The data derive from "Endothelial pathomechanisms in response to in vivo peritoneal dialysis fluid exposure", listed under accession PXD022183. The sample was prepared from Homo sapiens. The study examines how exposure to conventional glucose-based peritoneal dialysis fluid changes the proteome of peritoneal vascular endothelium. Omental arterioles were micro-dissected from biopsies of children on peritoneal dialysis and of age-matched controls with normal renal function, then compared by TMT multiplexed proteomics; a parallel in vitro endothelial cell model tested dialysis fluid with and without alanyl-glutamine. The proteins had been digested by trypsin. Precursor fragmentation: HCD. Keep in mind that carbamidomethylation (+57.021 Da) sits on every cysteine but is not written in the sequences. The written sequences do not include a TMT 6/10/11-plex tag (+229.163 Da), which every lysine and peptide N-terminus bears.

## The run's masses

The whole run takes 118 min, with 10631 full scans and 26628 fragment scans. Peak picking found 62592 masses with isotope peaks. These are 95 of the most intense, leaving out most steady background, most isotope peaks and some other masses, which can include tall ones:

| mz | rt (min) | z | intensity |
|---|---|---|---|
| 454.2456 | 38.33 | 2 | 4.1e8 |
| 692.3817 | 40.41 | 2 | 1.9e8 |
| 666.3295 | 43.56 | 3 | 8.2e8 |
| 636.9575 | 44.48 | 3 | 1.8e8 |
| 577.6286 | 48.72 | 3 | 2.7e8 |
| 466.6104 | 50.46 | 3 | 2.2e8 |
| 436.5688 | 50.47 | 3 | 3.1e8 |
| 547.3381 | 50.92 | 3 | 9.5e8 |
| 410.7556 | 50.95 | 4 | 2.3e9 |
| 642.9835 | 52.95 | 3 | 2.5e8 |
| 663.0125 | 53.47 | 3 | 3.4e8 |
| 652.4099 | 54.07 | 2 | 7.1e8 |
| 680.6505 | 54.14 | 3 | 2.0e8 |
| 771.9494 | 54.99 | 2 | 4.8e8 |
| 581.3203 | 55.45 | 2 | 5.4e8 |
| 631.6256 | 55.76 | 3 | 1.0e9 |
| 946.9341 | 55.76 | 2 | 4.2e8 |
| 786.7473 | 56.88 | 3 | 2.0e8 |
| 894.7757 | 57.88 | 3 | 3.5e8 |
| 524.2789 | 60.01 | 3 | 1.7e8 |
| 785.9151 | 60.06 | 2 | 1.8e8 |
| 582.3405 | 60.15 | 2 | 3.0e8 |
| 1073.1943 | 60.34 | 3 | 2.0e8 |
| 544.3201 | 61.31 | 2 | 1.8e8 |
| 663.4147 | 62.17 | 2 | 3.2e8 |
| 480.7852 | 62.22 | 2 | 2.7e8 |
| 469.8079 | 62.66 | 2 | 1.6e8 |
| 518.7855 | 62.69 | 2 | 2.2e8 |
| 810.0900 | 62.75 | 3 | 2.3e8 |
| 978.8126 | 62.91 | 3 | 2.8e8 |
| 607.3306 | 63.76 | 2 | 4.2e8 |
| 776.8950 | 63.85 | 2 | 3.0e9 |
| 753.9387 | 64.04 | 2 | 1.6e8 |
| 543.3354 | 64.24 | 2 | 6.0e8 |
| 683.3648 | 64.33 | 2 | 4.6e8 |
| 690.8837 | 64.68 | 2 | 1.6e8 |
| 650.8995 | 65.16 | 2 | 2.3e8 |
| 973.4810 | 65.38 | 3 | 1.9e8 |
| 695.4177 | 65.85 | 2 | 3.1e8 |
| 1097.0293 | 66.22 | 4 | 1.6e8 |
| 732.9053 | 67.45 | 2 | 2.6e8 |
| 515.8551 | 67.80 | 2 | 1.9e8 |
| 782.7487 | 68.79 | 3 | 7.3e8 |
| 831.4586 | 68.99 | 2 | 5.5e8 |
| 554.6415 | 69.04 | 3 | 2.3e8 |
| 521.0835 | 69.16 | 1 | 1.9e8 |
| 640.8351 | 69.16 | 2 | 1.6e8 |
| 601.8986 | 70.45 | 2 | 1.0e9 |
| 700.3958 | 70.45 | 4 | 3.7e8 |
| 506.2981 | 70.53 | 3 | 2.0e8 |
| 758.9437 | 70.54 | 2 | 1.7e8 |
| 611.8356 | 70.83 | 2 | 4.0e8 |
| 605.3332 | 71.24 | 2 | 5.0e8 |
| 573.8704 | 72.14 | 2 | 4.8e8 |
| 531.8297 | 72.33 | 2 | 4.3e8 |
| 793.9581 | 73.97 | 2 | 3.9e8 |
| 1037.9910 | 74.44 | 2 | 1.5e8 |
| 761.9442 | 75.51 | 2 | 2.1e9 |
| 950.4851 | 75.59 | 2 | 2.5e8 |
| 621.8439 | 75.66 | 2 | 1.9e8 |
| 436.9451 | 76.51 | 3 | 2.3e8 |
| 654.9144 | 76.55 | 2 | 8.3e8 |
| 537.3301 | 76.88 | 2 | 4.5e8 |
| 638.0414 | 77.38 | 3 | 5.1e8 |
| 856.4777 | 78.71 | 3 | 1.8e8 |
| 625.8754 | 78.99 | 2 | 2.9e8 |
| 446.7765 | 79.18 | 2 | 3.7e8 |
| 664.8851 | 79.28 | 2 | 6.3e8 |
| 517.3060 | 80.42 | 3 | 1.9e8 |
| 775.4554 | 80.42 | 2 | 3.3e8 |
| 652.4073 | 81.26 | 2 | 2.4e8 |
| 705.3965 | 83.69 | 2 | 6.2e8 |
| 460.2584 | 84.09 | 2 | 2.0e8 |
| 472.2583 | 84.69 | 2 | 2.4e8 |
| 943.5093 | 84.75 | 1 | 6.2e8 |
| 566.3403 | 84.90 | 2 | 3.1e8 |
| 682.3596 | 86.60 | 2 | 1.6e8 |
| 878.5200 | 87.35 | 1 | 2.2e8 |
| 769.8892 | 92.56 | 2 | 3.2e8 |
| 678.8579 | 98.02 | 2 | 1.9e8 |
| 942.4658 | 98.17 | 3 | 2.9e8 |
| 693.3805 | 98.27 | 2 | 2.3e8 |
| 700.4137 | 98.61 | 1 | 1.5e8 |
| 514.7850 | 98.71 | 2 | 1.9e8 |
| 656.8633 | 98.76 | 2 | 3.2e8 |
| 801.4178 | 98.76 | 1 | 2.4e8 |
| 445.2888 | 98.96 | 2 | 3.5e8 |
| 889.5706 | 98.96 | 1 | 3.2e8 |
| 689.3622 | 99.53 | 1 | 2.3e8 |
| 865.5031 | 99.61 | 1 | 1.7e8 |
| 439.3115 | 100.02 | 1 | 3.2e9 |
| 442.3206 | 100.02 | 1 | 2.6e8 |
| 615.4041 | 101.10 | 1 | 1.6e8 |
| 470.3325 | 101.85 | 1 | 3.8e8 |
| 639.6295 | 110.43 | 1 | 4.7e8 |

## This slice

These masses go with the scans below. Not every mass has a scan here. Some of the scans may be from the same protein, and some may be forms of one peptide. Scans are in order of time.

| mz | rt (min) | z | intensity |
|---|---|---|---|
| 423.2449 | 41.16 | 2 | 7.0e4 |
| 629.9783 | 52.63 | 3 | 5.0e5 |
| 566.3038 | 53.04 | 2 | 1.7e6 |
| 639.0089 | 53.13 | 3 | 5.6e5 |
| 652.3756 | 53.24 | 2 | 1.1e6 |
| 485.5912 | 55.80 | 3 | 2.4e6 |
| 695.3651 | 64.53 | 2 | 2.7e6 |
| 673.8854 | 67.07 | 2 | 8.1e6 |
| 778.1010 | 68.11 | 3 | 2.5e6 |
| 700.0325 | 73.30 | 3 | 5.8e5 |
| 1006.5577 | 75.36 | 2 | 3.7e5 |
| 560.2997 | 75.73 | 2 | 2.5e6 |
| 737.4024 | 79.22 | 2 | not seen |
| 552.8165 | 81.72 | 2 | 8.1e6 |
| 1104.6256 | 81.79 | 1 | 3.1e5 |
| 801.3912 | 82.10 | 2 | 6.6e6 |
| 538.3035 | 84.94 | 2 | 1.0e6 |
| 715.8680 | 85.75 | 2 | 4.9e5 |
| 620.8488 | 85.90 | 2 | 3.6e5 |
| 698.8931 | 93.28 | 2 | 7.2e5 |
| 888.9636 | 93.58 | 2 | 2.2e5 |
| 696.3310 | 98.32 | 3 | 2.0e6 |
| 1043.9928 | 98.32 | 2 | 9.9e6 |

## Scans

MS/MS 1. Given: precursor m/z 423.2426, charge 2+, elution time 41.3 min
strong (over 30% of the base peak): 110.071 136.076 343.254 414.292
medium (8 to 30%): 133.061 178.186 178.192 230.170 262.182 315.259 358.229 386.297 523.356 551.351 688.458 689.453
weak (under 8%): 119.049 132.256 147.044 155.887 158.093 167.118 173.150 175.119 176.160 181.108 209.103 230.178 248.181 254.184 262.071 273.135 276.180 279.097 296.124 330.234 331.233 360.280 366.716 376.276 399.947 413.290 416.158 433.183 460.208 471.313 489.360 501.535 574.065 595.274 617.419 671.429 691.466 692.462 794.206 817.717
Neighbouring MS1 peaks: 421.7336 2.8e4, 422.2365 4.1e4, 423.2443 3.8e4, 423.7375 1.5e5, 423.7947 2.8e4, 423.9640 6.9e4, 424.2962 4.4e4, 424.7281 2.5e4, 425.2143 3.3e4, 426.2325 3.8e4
Ion assignments: none
Leading candidate: no confident match

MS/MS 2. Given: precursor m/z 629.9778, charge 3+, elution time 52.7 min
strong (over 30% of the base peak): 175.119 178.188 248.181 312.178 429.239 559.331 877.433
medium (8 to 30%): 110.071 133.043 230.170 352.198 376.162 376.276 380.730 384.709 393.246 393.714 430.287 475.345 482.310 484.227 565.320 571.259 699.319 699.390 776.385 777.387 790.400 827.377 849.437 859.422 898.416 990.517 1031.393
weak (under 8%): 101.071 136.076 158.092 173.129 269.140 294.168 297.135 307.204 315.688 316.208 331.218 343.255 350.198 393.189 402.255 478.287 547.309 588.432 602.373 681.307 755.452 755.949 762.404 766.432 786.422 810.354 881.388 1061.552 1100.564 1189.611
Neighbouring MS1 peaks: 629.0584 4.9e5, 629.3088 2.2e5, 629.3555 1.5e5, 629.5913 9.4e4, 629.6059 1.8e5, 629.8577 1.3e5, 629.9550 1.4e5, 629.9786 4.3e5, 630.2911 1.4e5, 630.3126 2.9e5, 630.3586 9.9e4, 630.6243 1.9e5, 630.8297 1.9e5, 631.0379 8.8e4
Ion assignments:
101.071	immonium Q
110.071	immonium H
133.043	immonium C(cam)
158.092	y1-17
175.119	y1
230.170	cleaved tag
294.168	y2-18
312.178	y2
343.255	b1
430.287	b2
484.227	y4
559.331	b3
571.259	y5
681.307	y6-18
699.319	y6
762.404	a5
790.400	b5
810.354	y7-17
827.377	y7
849.437	a6
859.422	b6-18
877.433	b6
881.388	y8-17
898.416	y8
990.517	b7
1061.552	b8
1189.611	b9
Leading candidate: ISEACSLAQQSGDHR [confident]
Source protein: Nuclear pore complex protein Nup98-Nup96 (NUP98, P52948)

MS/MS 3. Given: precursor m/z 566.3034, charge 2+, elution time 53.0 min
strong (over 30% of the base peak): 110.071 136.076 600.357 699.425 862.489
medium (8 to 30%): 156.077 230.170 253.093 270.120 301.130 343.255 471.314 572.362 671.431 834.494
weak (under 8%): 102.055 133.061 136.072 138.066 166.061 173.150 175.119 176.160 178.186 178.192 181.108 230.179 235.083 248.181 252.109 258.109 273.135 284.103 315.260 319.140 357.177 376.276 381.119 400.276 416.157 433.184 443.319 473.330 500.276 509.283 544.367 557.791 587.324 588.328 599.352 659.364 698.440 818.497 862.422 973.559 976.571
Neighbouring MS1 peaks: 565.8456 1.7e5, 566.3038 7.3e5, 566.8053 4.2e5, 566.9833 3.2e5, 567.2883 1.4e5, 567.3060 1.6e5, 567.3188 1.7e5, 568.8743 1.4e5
Ion assignments:
102.055	immonium E
110.071	immonium H
133.061	y1
136.076	immonium Y
230.170	cleaved tag
252.109	y2-18
253.093	y2-17
258.109	int(GAE)
270.120	y2
273.135	int(YH-28)
301.130	int(YH)
315.260	a1
343.255	b1
357.177	int(GAEV)
400.276	b2
416.157	y3-17
433.184	y3
443.319	a3
471.314	b3
500.276	b7^2
557.791	p-17^2
572.362	a4
600.357	b4
671.431	a5
699.425	b5
834.494	a6
862.489	b6
Leading candidate: IGAEVYHN [confident]
Source protein: Alpha-enolase (ENO1, P06733)

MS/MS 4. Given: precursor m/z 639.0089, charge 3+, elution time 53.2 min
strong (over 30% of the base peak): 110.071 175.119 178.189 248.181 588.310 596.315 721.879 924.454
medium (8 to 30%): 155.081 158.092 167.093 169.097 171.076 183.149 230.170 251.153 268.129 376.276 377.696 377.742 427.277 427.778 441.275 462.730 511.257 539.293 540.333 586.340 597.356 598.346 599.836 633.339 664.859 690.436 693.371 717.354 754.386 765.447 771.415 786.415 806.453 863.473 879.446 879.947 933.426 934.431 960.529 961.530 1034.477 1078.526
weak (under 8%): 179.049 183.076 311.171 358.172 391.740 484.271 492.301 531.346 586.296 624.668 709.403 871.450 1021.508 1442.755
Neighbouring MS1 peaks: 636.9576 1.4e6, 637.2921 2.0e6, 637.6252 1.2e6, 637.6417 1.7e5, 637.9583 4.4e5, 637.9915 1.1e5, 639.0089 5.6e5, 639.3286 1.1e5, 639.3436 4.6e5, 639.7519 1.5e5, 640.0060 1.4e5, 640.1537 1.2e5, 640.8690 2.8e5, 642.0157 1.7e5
Ion assignments:
158.092	y1-17
175.119	y1
230.170	cleaved tag
251.153	b2^2
358.172	y3-17
391.740	b5^2
441.275	b6^2
484.271	b2-17
588.310	y6
597.356	b3-17
599.836	b9^2
633.339	p-17^3
717.354	y7
765.447	b5-17
933.426	y9
934.431	y9 M+1
1034.477	y10
Leading candidate: DRLPAVTSEEGGVAER [fairly confident]
Source protein: Nesprin-2 (SYNE2, Q8WXH0)

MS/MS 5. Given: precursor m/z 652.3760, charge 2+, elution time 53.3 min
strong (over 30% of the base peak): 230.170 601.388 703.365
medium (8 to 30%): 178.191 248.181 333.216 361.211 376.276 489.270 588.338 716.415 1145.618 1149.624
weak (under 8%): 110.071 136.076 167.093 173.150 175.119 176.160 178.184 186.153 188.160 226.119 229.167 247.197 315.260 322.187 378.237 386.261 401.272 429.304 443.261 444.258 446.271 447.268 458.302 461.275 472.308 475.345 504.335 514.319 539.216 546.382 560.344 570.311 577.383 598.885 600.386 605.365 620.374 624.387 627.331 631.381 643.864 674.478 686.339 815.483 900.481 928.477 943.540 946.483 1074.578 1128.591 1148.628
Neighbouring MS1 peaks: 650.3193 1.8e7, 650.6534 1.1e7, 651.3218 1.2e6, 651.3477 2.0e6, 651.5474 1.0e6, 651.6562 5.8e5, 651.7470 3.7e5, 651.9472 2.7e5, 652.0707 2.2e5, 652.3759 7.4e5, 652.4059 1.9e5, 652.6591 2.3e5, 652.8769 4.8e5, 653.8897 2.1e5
Ion assignments:
226.119	int(PQ)
230.170	cleaved tag
333.216	a1
361.211	b1
376.276	y1
461.275	a2
489.270	b2
504.335	y2
560.344	a3
588.338	b3
601.388	y3
643.864	p-17^2
686.339	b4-17
703.365	b4
716.415	y4
815.483	y5
900.481	a6
928.477	b6
943.540	y6
Leading candidate: MQVDPQK [confident]
Source protein: Solute carrier family 25 member 3 (SLC25A3, Q00325)

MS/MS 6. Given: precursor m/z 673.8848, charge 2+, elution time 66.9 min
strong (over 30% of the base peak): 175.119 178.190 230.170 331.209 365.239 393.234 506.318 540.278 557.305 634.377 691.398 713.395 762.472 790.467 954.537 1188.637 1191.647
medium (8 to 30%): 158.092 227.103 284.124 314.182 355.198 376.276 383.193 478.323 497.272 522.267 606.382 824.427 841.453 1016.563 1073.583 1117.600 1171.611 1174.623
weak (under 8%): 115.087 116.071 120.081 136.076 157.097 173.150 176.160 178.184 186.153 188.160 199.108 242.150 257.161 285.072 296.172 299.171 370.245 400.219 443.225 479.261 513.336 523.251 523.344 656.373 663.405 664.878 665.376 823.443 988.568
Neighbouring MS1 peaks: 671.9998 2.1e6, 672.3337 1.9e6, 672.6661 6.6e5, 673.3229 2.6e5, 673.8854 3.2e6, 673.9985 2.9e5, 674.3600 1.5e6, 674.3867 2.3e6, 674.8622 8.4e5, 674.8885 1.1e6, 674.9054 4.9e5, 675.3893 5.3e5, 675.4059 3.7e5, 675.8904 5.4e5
Ion assignments:
136.076	immonium Y
157.097	int(GV)
158.092	y1-17
175.119	y1
199.108	int(PE-28)
227.103	int(PE)
230.170	cleaved tag
242.150	int(LQ)
257.161	y2-17
284.124	int(PEG)
299.171	int(LQG)
314.182	y3-17
331.209	y3
365.239	a1
383.193	int(GVPE)
393.234	b1
443.225	y4-17
478.323	a2
506.318	b2
540.278	y5-17
557.305	y5
606.382	a3
634.377	b3
656.373	y6
663.405	a4
664.878	p-18^2
665.376	p-17^2
691.398	b4
713.395	y7
762.472	a5
790.467	b5
823.443	y8-18
824.427	y8-17
841.453	y8
954.537	y9
988.568	a7
1016.563	b7
1073.583	b8
Leading candidate: YLQGVPEGVR [confident]
Source protein: Iron-sulfur cluster assembly factor IBA57, mitochondrial (IBA57, Q5T440)

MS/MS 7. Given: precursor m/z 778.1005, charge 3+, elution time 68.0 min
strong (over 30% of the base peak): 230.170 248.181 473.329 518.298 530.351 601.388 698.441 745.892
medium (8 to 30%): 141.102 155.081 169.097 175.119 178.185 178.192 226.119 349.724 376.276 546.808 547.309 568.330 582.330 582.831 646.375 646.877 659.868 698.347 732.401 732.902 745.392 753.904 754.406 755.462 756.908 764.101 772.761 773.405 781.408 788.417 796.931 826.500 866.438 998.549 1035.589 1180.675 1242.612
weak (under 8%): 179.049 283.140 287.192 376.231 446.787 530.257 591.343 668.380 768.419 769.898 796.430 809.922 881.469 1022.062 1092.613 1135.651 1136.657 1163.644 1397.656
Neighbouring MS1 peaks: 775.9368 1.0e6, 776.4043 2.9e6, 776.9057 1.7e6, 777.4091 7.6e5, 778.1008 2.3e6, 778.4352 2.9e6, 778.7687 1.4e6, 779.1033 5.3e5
Ion assignments:
230.170	cleaved tag
376.276	y1
473.329	y2
518.298	b9-17^2
547.309	y8^2
732.401	b13^2
732.902	b13^2 M+1
1035.589	b9-17
Leading candidate: EGPAAARGLANPEPAPEPK at M+2 [doubtful] / PPLAFFLFCSEYRPK at M+2 [doubtful]
Another sequence also explains some of the peaks.
Source protein: Protein transport protein Sec16A (SEC16A, O15027), if the peptide is right

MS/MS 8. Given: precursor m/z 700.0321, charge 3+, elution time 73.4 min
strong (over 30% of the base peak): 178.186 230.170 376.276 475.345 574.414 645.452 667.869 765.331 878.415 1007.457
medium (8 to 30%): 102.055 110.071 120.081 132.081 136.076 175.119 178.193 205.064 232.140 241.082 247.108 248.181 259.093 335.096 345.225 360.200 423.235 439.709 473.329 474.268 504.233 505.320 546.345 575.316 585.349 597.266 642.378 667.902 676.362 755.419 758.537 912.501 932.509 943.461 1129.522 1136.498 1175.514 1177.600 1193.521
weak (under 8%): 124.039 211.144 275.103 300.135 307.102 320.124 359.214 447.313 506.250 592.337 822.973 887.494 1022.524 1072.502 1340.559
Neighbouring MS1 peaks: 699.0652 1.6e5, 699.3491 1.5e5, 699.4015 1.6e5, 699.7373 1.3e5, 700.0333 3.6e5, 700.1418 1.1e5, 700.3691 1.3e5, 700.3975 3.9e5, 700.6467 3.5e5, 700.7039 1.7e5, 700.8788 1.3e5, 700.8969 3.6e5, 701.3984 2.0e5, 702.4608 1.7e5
Ion assignments:
102.055	immonium E
230.170	cleaved tag
359.214	b1
376.276	y1
475.345	y2
506.250	b2
574.414	y3
645.452	y4
758.537	y5
765.331	b5
878.415	b6
943.461	b7-64
1007.457	b7
1072.502	b8-64
1129.522	b9-64
1136.498	b8
1175.514	b9-18
1193.521	b9
1340.559	b10
Leading candidate: EM(+15.99)SGDLEEGM(+15.99)LAVVK [confident]
Source protein: Annexin A11 (ANXA11, P50995)

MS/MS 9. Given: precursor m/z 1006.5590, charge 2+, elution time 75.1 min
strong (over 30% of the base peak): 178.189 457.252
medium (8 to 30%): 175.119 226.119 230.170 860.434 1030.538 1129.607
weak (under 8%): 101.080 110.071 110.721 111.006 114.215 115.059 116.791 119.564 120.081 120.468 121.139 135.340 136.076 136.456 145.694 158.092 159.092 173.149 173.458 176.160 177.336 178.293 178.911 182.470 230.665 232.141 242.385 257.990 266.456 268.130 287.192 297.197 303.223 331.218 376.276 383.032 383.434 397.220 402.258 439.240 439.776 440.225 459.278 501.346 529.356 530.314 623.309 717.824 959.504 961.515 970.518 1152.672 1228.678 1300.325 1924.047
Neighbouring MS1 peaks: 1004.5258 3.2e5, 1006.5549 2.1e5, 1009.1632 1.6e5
Ion assignments:
158.092	y1-17
175.119	y1
226.119	int(PQ)
230.170	cleaved tag
232.141	y2
303.223	a1
331.218	b1
402.258	b2
439.240	y4-18
440.225	y4-17
457.252	y4
459.278	b3
530.314	b4
860.434	b8
959.504	b9
1030.538	b10
1129.607	b11
1152.672	y11
1228.678	b12
Leading candidate: TAGAGTGDVAVVIVDPQGR [fairly confident]
Source protein: Filamin-C (FLNC, Q14315)

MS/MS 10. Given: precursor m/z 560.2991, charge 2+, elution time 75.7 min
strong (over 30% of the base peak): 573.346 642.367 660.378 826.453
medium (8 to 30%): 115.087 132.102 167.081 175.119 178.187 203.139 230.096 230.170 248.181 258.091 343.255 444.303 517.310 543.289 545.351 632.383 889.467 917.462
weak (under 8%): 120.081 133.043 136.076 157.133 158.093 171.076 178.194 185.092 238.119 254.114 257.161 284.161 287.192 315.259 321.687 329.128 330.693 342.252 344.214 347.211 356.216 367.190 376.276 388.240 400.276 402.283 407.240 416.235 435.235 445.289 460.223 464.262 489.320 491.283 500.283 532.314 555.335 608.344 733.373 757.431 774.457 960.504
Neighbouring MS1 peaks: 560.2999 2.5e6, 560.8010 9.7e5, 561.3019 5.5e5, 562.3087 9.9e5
Ion assignments:
132.102	y1
133.043	immonium C(cam)
167.081	int(SP-18)
185.092	int(SP)
203.139	y2
230.096	int(PC-28)
230.170	cleaved tag
258.091	int(PC)
315.259	a1
329.128	int(PCA)
343.255	b1
444.303	b2
460.223	y4
545.351	a3
555.335	b3-18
573.346	b3
632.383	a4
642.367	b4-18
660.378	b4
757.431	b5
889.467	a6
917.462	b6
Leading candidate: LTESPCAL [confident]
Source protein: Endoplasmin (HSP90B1, P14625)

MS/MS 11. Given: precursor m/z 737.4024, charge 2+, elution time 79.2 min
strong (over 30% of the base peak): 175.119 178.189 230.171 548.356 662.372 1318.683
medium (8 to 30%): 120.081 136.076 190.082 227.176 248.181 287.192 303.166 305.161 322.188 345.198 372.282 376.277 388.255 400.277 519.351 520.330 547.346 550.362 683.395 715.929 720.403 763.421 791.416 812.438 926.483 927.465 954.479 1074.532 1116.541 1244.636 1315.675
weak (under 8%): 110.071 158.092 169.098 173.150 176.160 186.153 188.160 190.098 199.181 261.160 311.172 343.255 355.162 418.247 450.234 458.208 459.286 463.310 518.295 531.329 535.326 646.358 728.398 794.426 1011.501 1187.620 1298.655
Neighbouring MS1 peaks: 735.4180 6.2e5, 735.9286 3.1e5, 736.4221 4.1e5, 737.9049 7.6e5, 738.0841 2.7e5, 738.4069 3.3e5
Ion assignments:
120.081	immonium F
136.076	immonium Y
230.171	cleaved tag
287.192	b1
372.282	a2
376.277	y1
400.277	b2
463.310	y2
519.351	a3
520.330	y3
547.346	b3
662.372	b4
683.395	y4
728.398	p-18^2
763.421	a5
791.416	b5
794.426	y5-18
812.438	y5
926.483	a6
927.465	y6
954.479	b6
1011.501	b7
1074.532	y7
1187.620	y8
Leading candidate: GLFDEYGSK [confident]
Source protein: Endoplasmin (HSP90B1, P14625) (or a close relative)

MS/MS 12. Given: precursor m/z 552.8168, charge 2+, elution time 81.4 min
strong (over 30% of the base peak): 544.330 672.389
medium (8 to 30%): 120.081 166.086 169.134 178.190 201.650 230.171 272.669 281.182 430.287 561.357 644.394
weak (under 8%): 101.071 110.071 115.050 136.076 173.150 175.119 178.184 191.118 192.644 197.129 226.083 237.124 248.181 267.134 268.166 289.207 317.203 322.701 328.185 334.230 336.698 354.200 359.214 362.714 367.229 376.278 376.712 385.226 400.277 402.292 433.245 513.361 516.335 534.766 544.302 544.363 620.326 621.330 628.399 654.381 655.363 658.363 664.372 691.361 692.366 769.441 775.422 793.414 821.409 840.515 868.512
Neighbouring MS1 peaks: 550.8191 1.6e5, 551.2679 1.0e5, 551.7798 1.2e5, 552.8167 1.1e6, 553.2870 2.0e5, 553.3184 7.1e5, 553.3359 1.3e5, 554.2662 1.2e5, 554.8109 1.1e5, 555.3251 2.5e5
Ion assignments:
101.071	immonium Q
120.081	immonium F
166.086	y1
169.134	int(PV-28)
197.129	int(PV)
230.171	cleaved tag
237.124	y2
268.166	int(PVA)
289.207	a1
317.203	b1
402.292	a2
430.287	b2
433.245	y4
516.335	a3
544.302	p-17^2
544.330	b3
644.394	a4
654.381	b4-18
655.363	b4-17
672.389	b4
769.441	b5
840.515	a6
868.512	b6
Leading candidate: SINQPVAF [confident]
Source protein: SRA stem-loop-interacting RNA-binding protein, mitochondrial (SLIRP, Q9GZT3)

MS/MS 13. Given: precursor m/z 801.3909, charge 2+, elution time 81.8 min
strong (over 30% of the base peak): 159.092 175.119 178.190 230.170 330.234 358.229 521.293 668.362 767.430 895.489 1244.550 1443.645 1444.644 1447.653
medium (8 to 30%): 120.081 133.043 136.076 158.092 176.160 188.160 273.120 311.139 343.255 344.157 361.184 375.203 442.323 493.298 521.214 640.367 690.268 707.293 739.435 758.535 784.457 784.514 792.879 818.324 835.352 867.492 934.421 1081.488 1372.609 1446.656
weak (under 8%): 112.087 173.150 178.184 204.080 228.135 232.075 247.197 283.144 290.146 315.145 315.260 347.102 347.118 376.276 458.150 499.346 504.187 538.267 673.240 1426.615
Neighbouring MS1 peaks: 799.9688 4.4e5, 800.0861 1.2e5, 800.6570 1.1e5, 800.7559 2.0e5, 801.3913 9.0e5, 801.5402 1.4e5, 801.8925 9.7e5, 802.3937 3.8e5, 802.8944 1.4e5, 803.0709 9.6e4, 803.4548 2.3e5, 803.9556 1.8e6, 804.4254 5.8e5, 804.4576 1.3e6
Ion assignments:
112.087	immonium R-17
120.081	immonium F
133.043	immonium C(cam)
136.076	immonium Y
158.092	y1-17
159.092	immonium W
175.119	y1
204.080	int(CA-28)
228.135	int(VQ)
230.170	cleaved tag
232.075	int(CA)
273.120	y2-17
283.144	int(YF-28)
290.146	y2
311.139	int(YF)
315.145	int(QW)
330.234	a1
344.157	y3-17
347.102	int(CAD)
347.118	int(WC)
358.229	b1
361.184	y3
375.203	int(FVQ)
493.298	a2
504.187	y4-17
521.214	y4
521.293	b2
538.267	int(YFVQ)
640.367	a3
668.362	b3
690.268	y5-17
707.293	y5
739.435	a4
767.430	b4
792.879	p-17^2
818.324	y6-17
835.352	y6
867.492	a5
895.489	b5
934.421	y7
1081.488	y8
1244.550	y9
Leading candidate: QYFVQWCADR [confident]
Source protein: Deoxynucleoside triphosphate triphosphohydrolase SAMHD1 (SAMHD1, Q9Y3Z3)

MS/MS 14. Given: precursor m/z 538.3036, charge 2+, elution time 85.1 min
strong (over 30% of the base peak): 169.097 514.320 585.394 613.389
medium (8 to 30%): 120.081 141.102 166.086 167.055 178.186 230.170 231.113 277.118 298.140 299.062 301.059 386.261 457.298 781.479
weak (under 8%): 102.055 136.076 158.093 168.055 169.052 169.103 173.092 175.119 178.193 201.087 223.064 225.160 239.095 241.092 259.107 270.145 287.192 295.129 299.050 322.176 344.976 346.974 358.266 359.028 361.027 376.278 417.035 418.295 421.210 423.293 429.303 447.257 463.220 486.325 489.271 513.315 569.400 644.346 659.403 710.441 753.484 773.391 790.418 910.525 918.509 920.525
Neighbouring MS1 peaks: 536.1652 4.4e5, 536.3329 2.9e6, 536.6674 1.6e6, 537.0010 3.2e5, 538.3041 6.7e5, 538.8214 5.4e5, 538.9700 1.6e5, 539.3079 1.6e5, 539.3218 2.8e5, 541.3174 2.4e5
Ion assignments:
102.055	immonium E
120.081	immonium F
141.102	int(PA-28)
166.086	y1
169.097	int(PA)
173.092	int(AE-28)
201.087	int(AE)
230.170	cleaved tag
277.118	y2-18
287.192	b1
295.129	y2
298.140	int(PAE)
358.266	a2
386.261	b2
429.303	a3
457.298	b3
463.220	y4
486.325	a4
514.320	b4
585.394	a5
613.389	b5
710.441	b6
753.484	a7
781.479	b7
910.525	b8
Leading candidate: GVAGVPAEF [confident]
Source protein: Filamin-C (FLNC, Q14315)

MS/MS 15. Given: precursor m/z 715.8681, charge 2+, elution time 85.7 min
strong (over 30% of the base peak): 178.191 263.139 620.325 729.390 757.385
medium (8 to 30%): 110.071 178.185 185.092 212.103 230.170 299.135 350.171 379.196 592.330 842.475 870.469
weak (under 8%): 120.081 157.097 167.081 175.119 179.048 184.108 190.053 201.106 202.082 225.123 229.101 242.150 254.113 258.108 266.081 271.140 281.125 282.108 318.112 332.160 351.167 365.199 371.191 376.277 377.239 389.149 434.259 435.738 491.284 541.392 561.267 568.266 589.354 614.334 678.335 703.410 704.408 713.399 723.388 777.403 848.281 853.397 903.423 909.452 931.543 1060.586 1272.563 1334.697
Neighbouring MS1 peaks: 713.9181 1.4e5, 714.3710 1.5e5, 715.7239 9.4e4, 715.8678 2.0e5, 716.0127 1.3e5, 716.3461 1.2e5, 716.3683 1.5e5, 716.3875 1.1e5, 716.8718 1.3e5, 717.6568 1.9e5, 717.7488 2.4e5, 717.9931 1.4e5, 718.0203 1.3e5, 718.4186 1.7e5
Ion assignments:
110.071	immonium H
120.081	immonium F
157.097	int(SP-28)
167.081	int(SP-18)
184.108	int(PN-28)
185.092	int(SP)
202.082	int(NS)
212.103	int(PN)
230.170	cleaved tag
263.139	y2
281.125	int(PNS-18)
299.135	int(PNS)
332.160	y3-18
350.171	y3
377.239	b1
379.196	b5^2
434.259	b2
435.738	b6^2
491.284	b3
561.267	y5
592.330	a4
620.325	b4
729.390	a5
757.385	b5
842.475	a6
870.469	b6
Leading candidate: FGGEHIPNSPF [confident]
Source protein: Filamin-C (FLNC, Q14315)

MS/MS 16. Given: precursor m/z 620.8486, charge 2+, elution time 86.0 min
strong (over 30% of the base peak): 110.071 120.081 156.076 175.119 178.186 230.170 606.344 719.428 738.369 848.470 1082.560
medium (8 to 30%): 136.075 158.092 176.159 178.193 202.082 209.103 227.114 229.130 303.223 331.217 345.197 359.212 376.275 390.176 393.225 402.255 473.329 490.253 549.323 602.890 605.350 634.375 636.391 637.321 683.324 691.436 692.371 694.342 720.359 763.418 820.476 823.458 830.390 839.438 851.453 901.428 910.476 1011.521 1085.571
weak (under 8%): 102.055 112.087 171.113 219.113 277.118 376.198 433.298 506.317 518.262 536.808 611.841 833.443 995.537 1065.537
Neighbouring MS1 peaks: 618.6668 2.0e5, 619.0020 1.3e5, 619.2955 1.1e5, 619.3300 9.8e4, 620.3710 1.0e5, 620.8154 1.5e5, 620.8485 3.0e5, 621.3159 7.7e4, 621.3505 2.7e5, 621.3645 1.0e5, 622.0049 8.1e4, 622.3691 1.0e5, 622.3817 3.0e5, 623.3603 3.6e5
Ion assignments:
102.055	immonium E
112.087	immonium R-17
120.081	immonium F
158.092	y1-17
175.119	y1
229.130	y2-17
230.170	cleaved tag
303.223	a1
331.217	b1
376.198	y3-17
393.225	y3
402.255	b2
549.323	b3
606.344	b4
611.841	p-18^2
691.436	a5
692.371	y6
719.428	b5
820.476	a6
839.438	y7
848.470	b6
910.476	y8
995.537	b7
Leading candidate: TAFGIEFAR [confident]
Source protein: Integrin alpha-11 (ITGA11, Q9UKX5)

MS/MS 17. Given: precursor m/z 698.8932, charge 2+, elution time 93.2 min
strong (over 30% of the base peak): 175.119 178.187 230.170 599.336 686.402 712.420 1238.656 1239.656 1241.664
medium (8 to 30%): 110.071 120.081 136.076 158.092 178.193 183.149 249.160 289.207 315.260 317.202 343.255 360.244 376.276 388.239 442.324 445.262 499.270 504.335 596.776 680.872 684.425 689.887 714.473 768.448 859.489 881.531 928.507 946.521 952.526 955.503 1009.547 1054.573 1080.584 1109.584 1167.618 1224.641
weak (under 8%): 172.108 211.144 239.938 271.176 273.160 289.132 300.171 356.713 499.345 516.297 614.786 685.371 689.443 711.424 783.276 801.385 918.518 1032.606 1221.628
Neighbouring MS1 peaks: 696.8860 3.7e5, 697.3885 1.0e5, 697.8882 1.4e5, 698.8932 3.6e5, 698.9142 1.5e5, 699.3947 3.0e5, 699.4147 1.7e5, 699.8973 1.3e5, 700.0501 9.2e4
Ion assignments:
120.081	immonium F
136.076	immonium Y
158.092	y1-17
175.119	y1
230.170	cleaved tag
271.176	y2-17
289.207	a1
317.202	b1
360.244	a2
388.239	b2
445.262	b3
599.336	b5
684.425	a6
685.371	y5
689.887	p-18^2
712.420	b6
859.489	b7
928.507	b8-18
946.521	b8
952.526	y8
1009.547	y9
1080.584	y10
1109.584	b9
Leading candidate: SAGPGLFSYIR [confident]
Source protein: Amino acid transporter heavy chain SLC3A2 (SLC3A2, P08195)

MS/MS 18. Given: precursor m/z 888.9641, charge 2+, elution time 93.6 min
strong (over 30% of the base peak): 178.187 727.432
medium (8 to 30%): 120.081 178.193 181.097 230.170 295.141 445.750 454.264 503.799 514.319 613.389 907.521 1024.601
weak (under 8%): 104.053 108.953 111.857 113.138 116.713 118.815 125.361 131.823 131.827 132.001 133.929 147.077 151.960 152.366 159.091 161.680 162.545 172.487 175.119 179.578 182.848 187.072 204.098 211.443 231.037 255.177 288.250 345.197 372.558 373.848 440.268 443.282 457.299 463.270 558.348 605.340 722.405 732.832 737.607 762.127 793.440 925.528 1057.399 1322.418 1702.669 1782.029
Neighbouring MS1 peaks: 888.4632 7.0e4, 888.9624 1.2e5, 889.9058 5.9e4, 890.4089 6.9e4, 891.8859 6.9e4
Ion assignments:
104.053	immonium M
147.077	y1
187.072	y2-17
204.098	y2
230.170	cleaved tag
443.282	b2
514.319	b3
613.389	b4
727.432	b5
907.521	b7-18
925.528	b7
1024.601	b8
Leading candidate: VNAVNPTVVMTSMGQ [confident]
Source protein: L-xylulose reductase (DCXR, Q7Z4W1)

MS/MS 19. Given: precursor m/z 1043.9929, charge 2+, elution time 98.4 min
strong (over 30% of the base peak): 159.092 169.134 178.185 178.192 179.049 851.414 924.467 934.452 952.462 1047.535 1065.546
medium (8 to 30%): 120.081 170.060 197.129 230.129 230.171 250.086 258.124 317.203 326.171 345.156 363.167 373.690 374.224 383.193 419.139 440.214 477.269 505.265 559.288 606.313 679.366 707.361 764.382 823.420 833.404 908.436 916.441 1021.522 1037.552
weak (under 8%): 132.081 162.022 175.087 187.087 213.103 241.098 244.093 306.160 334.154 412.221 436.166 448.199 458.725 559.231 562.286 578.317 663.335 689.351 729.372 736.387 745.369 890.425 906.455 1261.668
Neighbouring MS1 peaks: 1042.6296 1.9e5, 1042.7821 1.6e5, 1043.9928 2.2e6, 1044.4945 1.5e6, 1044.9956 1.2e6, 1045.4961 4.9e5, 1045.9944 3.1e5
Ion assignments:
120.081	immonium F
159.092	immonium W
169.134	int(PV-28)
179.049	y1
197.129	int(PV)
230.129	int(WA-28)
230.171	cleaved tag
244.093	int(EGG)
250.086	y2
258.124	int(WA)
306.160	int(FW-28)
317.203	b1
326.171	int(PVE)
334.154	int(FW)
374.224	b2
383.193	int(PVEG)
436.166	y3
440.214	int(PVEGG)
448.199	int(GGFW)
477.269	a3
505.265	b3
578.317	a4
606.313	b4
679.366	a5
689.351	b5-18
707.361	b5
736.387	a6
764.382	b6
823.420	a7
833.404	b7-18
851.414	b7
924.467	a8
934.452	b8-18
952.462	b8
1037.552	a9
1047.535	b9-18
1065.546	b9
1261.668	b11
Leading candidate: SGMTTGSTLPVEGGFWAC [confident]
Source protein: L-xylulose reductase (DCXR, Q7Z4W1)

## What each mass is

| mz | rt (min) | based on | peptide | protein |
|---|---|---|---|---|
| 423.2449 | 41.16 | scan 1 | not assigned | - |
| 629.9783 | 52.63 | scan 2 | ISEACSLAQQSGDHR | NUP98 |
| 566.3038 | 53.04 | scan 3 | IGAEVYHN | ENO1 |
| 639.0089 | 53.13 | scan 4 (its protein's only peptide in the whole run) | DRLPAVTSEEGGVAER | SYNE2 (rests on one peptide) |
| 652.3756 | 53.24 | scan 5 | MQVDPQK | SLC25A3 |
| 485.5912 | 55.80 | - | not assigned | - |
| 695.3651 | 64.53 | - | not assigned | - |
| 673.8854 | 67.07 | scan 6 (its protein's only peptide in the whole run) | YLQGVPEGVR | IBA57 (rests on one peptide) |
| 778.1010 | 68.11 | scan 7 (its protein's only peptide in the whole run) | EGPAAARGLANPEPAPEPK at M+2 (only a guess) | SEC16A, if the peptide is right (rests on one peptide) |
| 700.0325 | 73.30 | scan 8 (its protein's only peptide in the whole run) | EM(+15.99)SGDLEEGM(+15.99)LAVVK | ANXA11 (rests on one peptide) |
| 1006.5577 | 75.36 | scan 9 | TAGAGTGDVAVVIVDPQGR | FLNC |
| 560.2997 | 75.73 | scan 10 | LTESPCAL | HSP90B1 |
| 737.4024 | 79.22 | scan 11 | GLFDEYGSK | HSP90B1 (or a close relative) |
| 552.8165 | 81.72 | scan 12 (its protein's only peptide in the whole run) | SINQPVAF | SLIRP (rests on one peptide) |
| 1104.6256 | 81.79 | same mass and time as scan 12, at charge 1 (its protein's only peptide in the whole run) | SINQPVAF | SLIRP (rests on one peptide) |
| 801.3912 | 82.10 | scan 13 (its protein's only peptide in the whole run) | QYFVQWCADR | SAMHD1 (rests on one peptide) |
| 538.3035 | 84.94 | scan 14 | GVAGVPAEF | FLNC |
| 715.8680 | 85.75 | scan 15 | FGGEHIPNSPF | FLNC |
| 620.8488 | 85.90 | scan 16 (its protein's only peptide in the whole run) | TAFGIEFAR | ITGA11 (rests on one peptide) |
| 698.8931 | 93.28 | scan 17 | SAGPGLFSYIR | SLC3A2 |
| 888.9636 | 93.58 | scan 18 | VNAVNPTVVMTSMGQ | DCXR |
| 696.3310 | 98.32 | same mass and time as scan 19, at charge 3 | SGMTTGSTLPVEGGFWAC | DCXR |
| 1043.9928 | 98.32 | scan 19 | SGMTTGSTLPVEGGFWAC | DCXR |

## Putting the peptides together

- Scans 9, 14 and 15: 3 peptides of Filamin-C (FLNC, Q14315). These scans cover residues 402-420, 1720-1730 and 2327-2335 of its 2725 residues.
- Scans 10 and 11: 2 peptides of Endoplasmin (HSP90B1, P14625). These scans cover residues 396-404 and 640-647 of its 803 residues. 1 of the peptides could also come from a close relative.
- Scans 18 and 19: 2 peptides of L-xylulose reductase (DCXR, Q7Z4W1). These scans cover residues 174-188 and 227-244 of its 244 residues.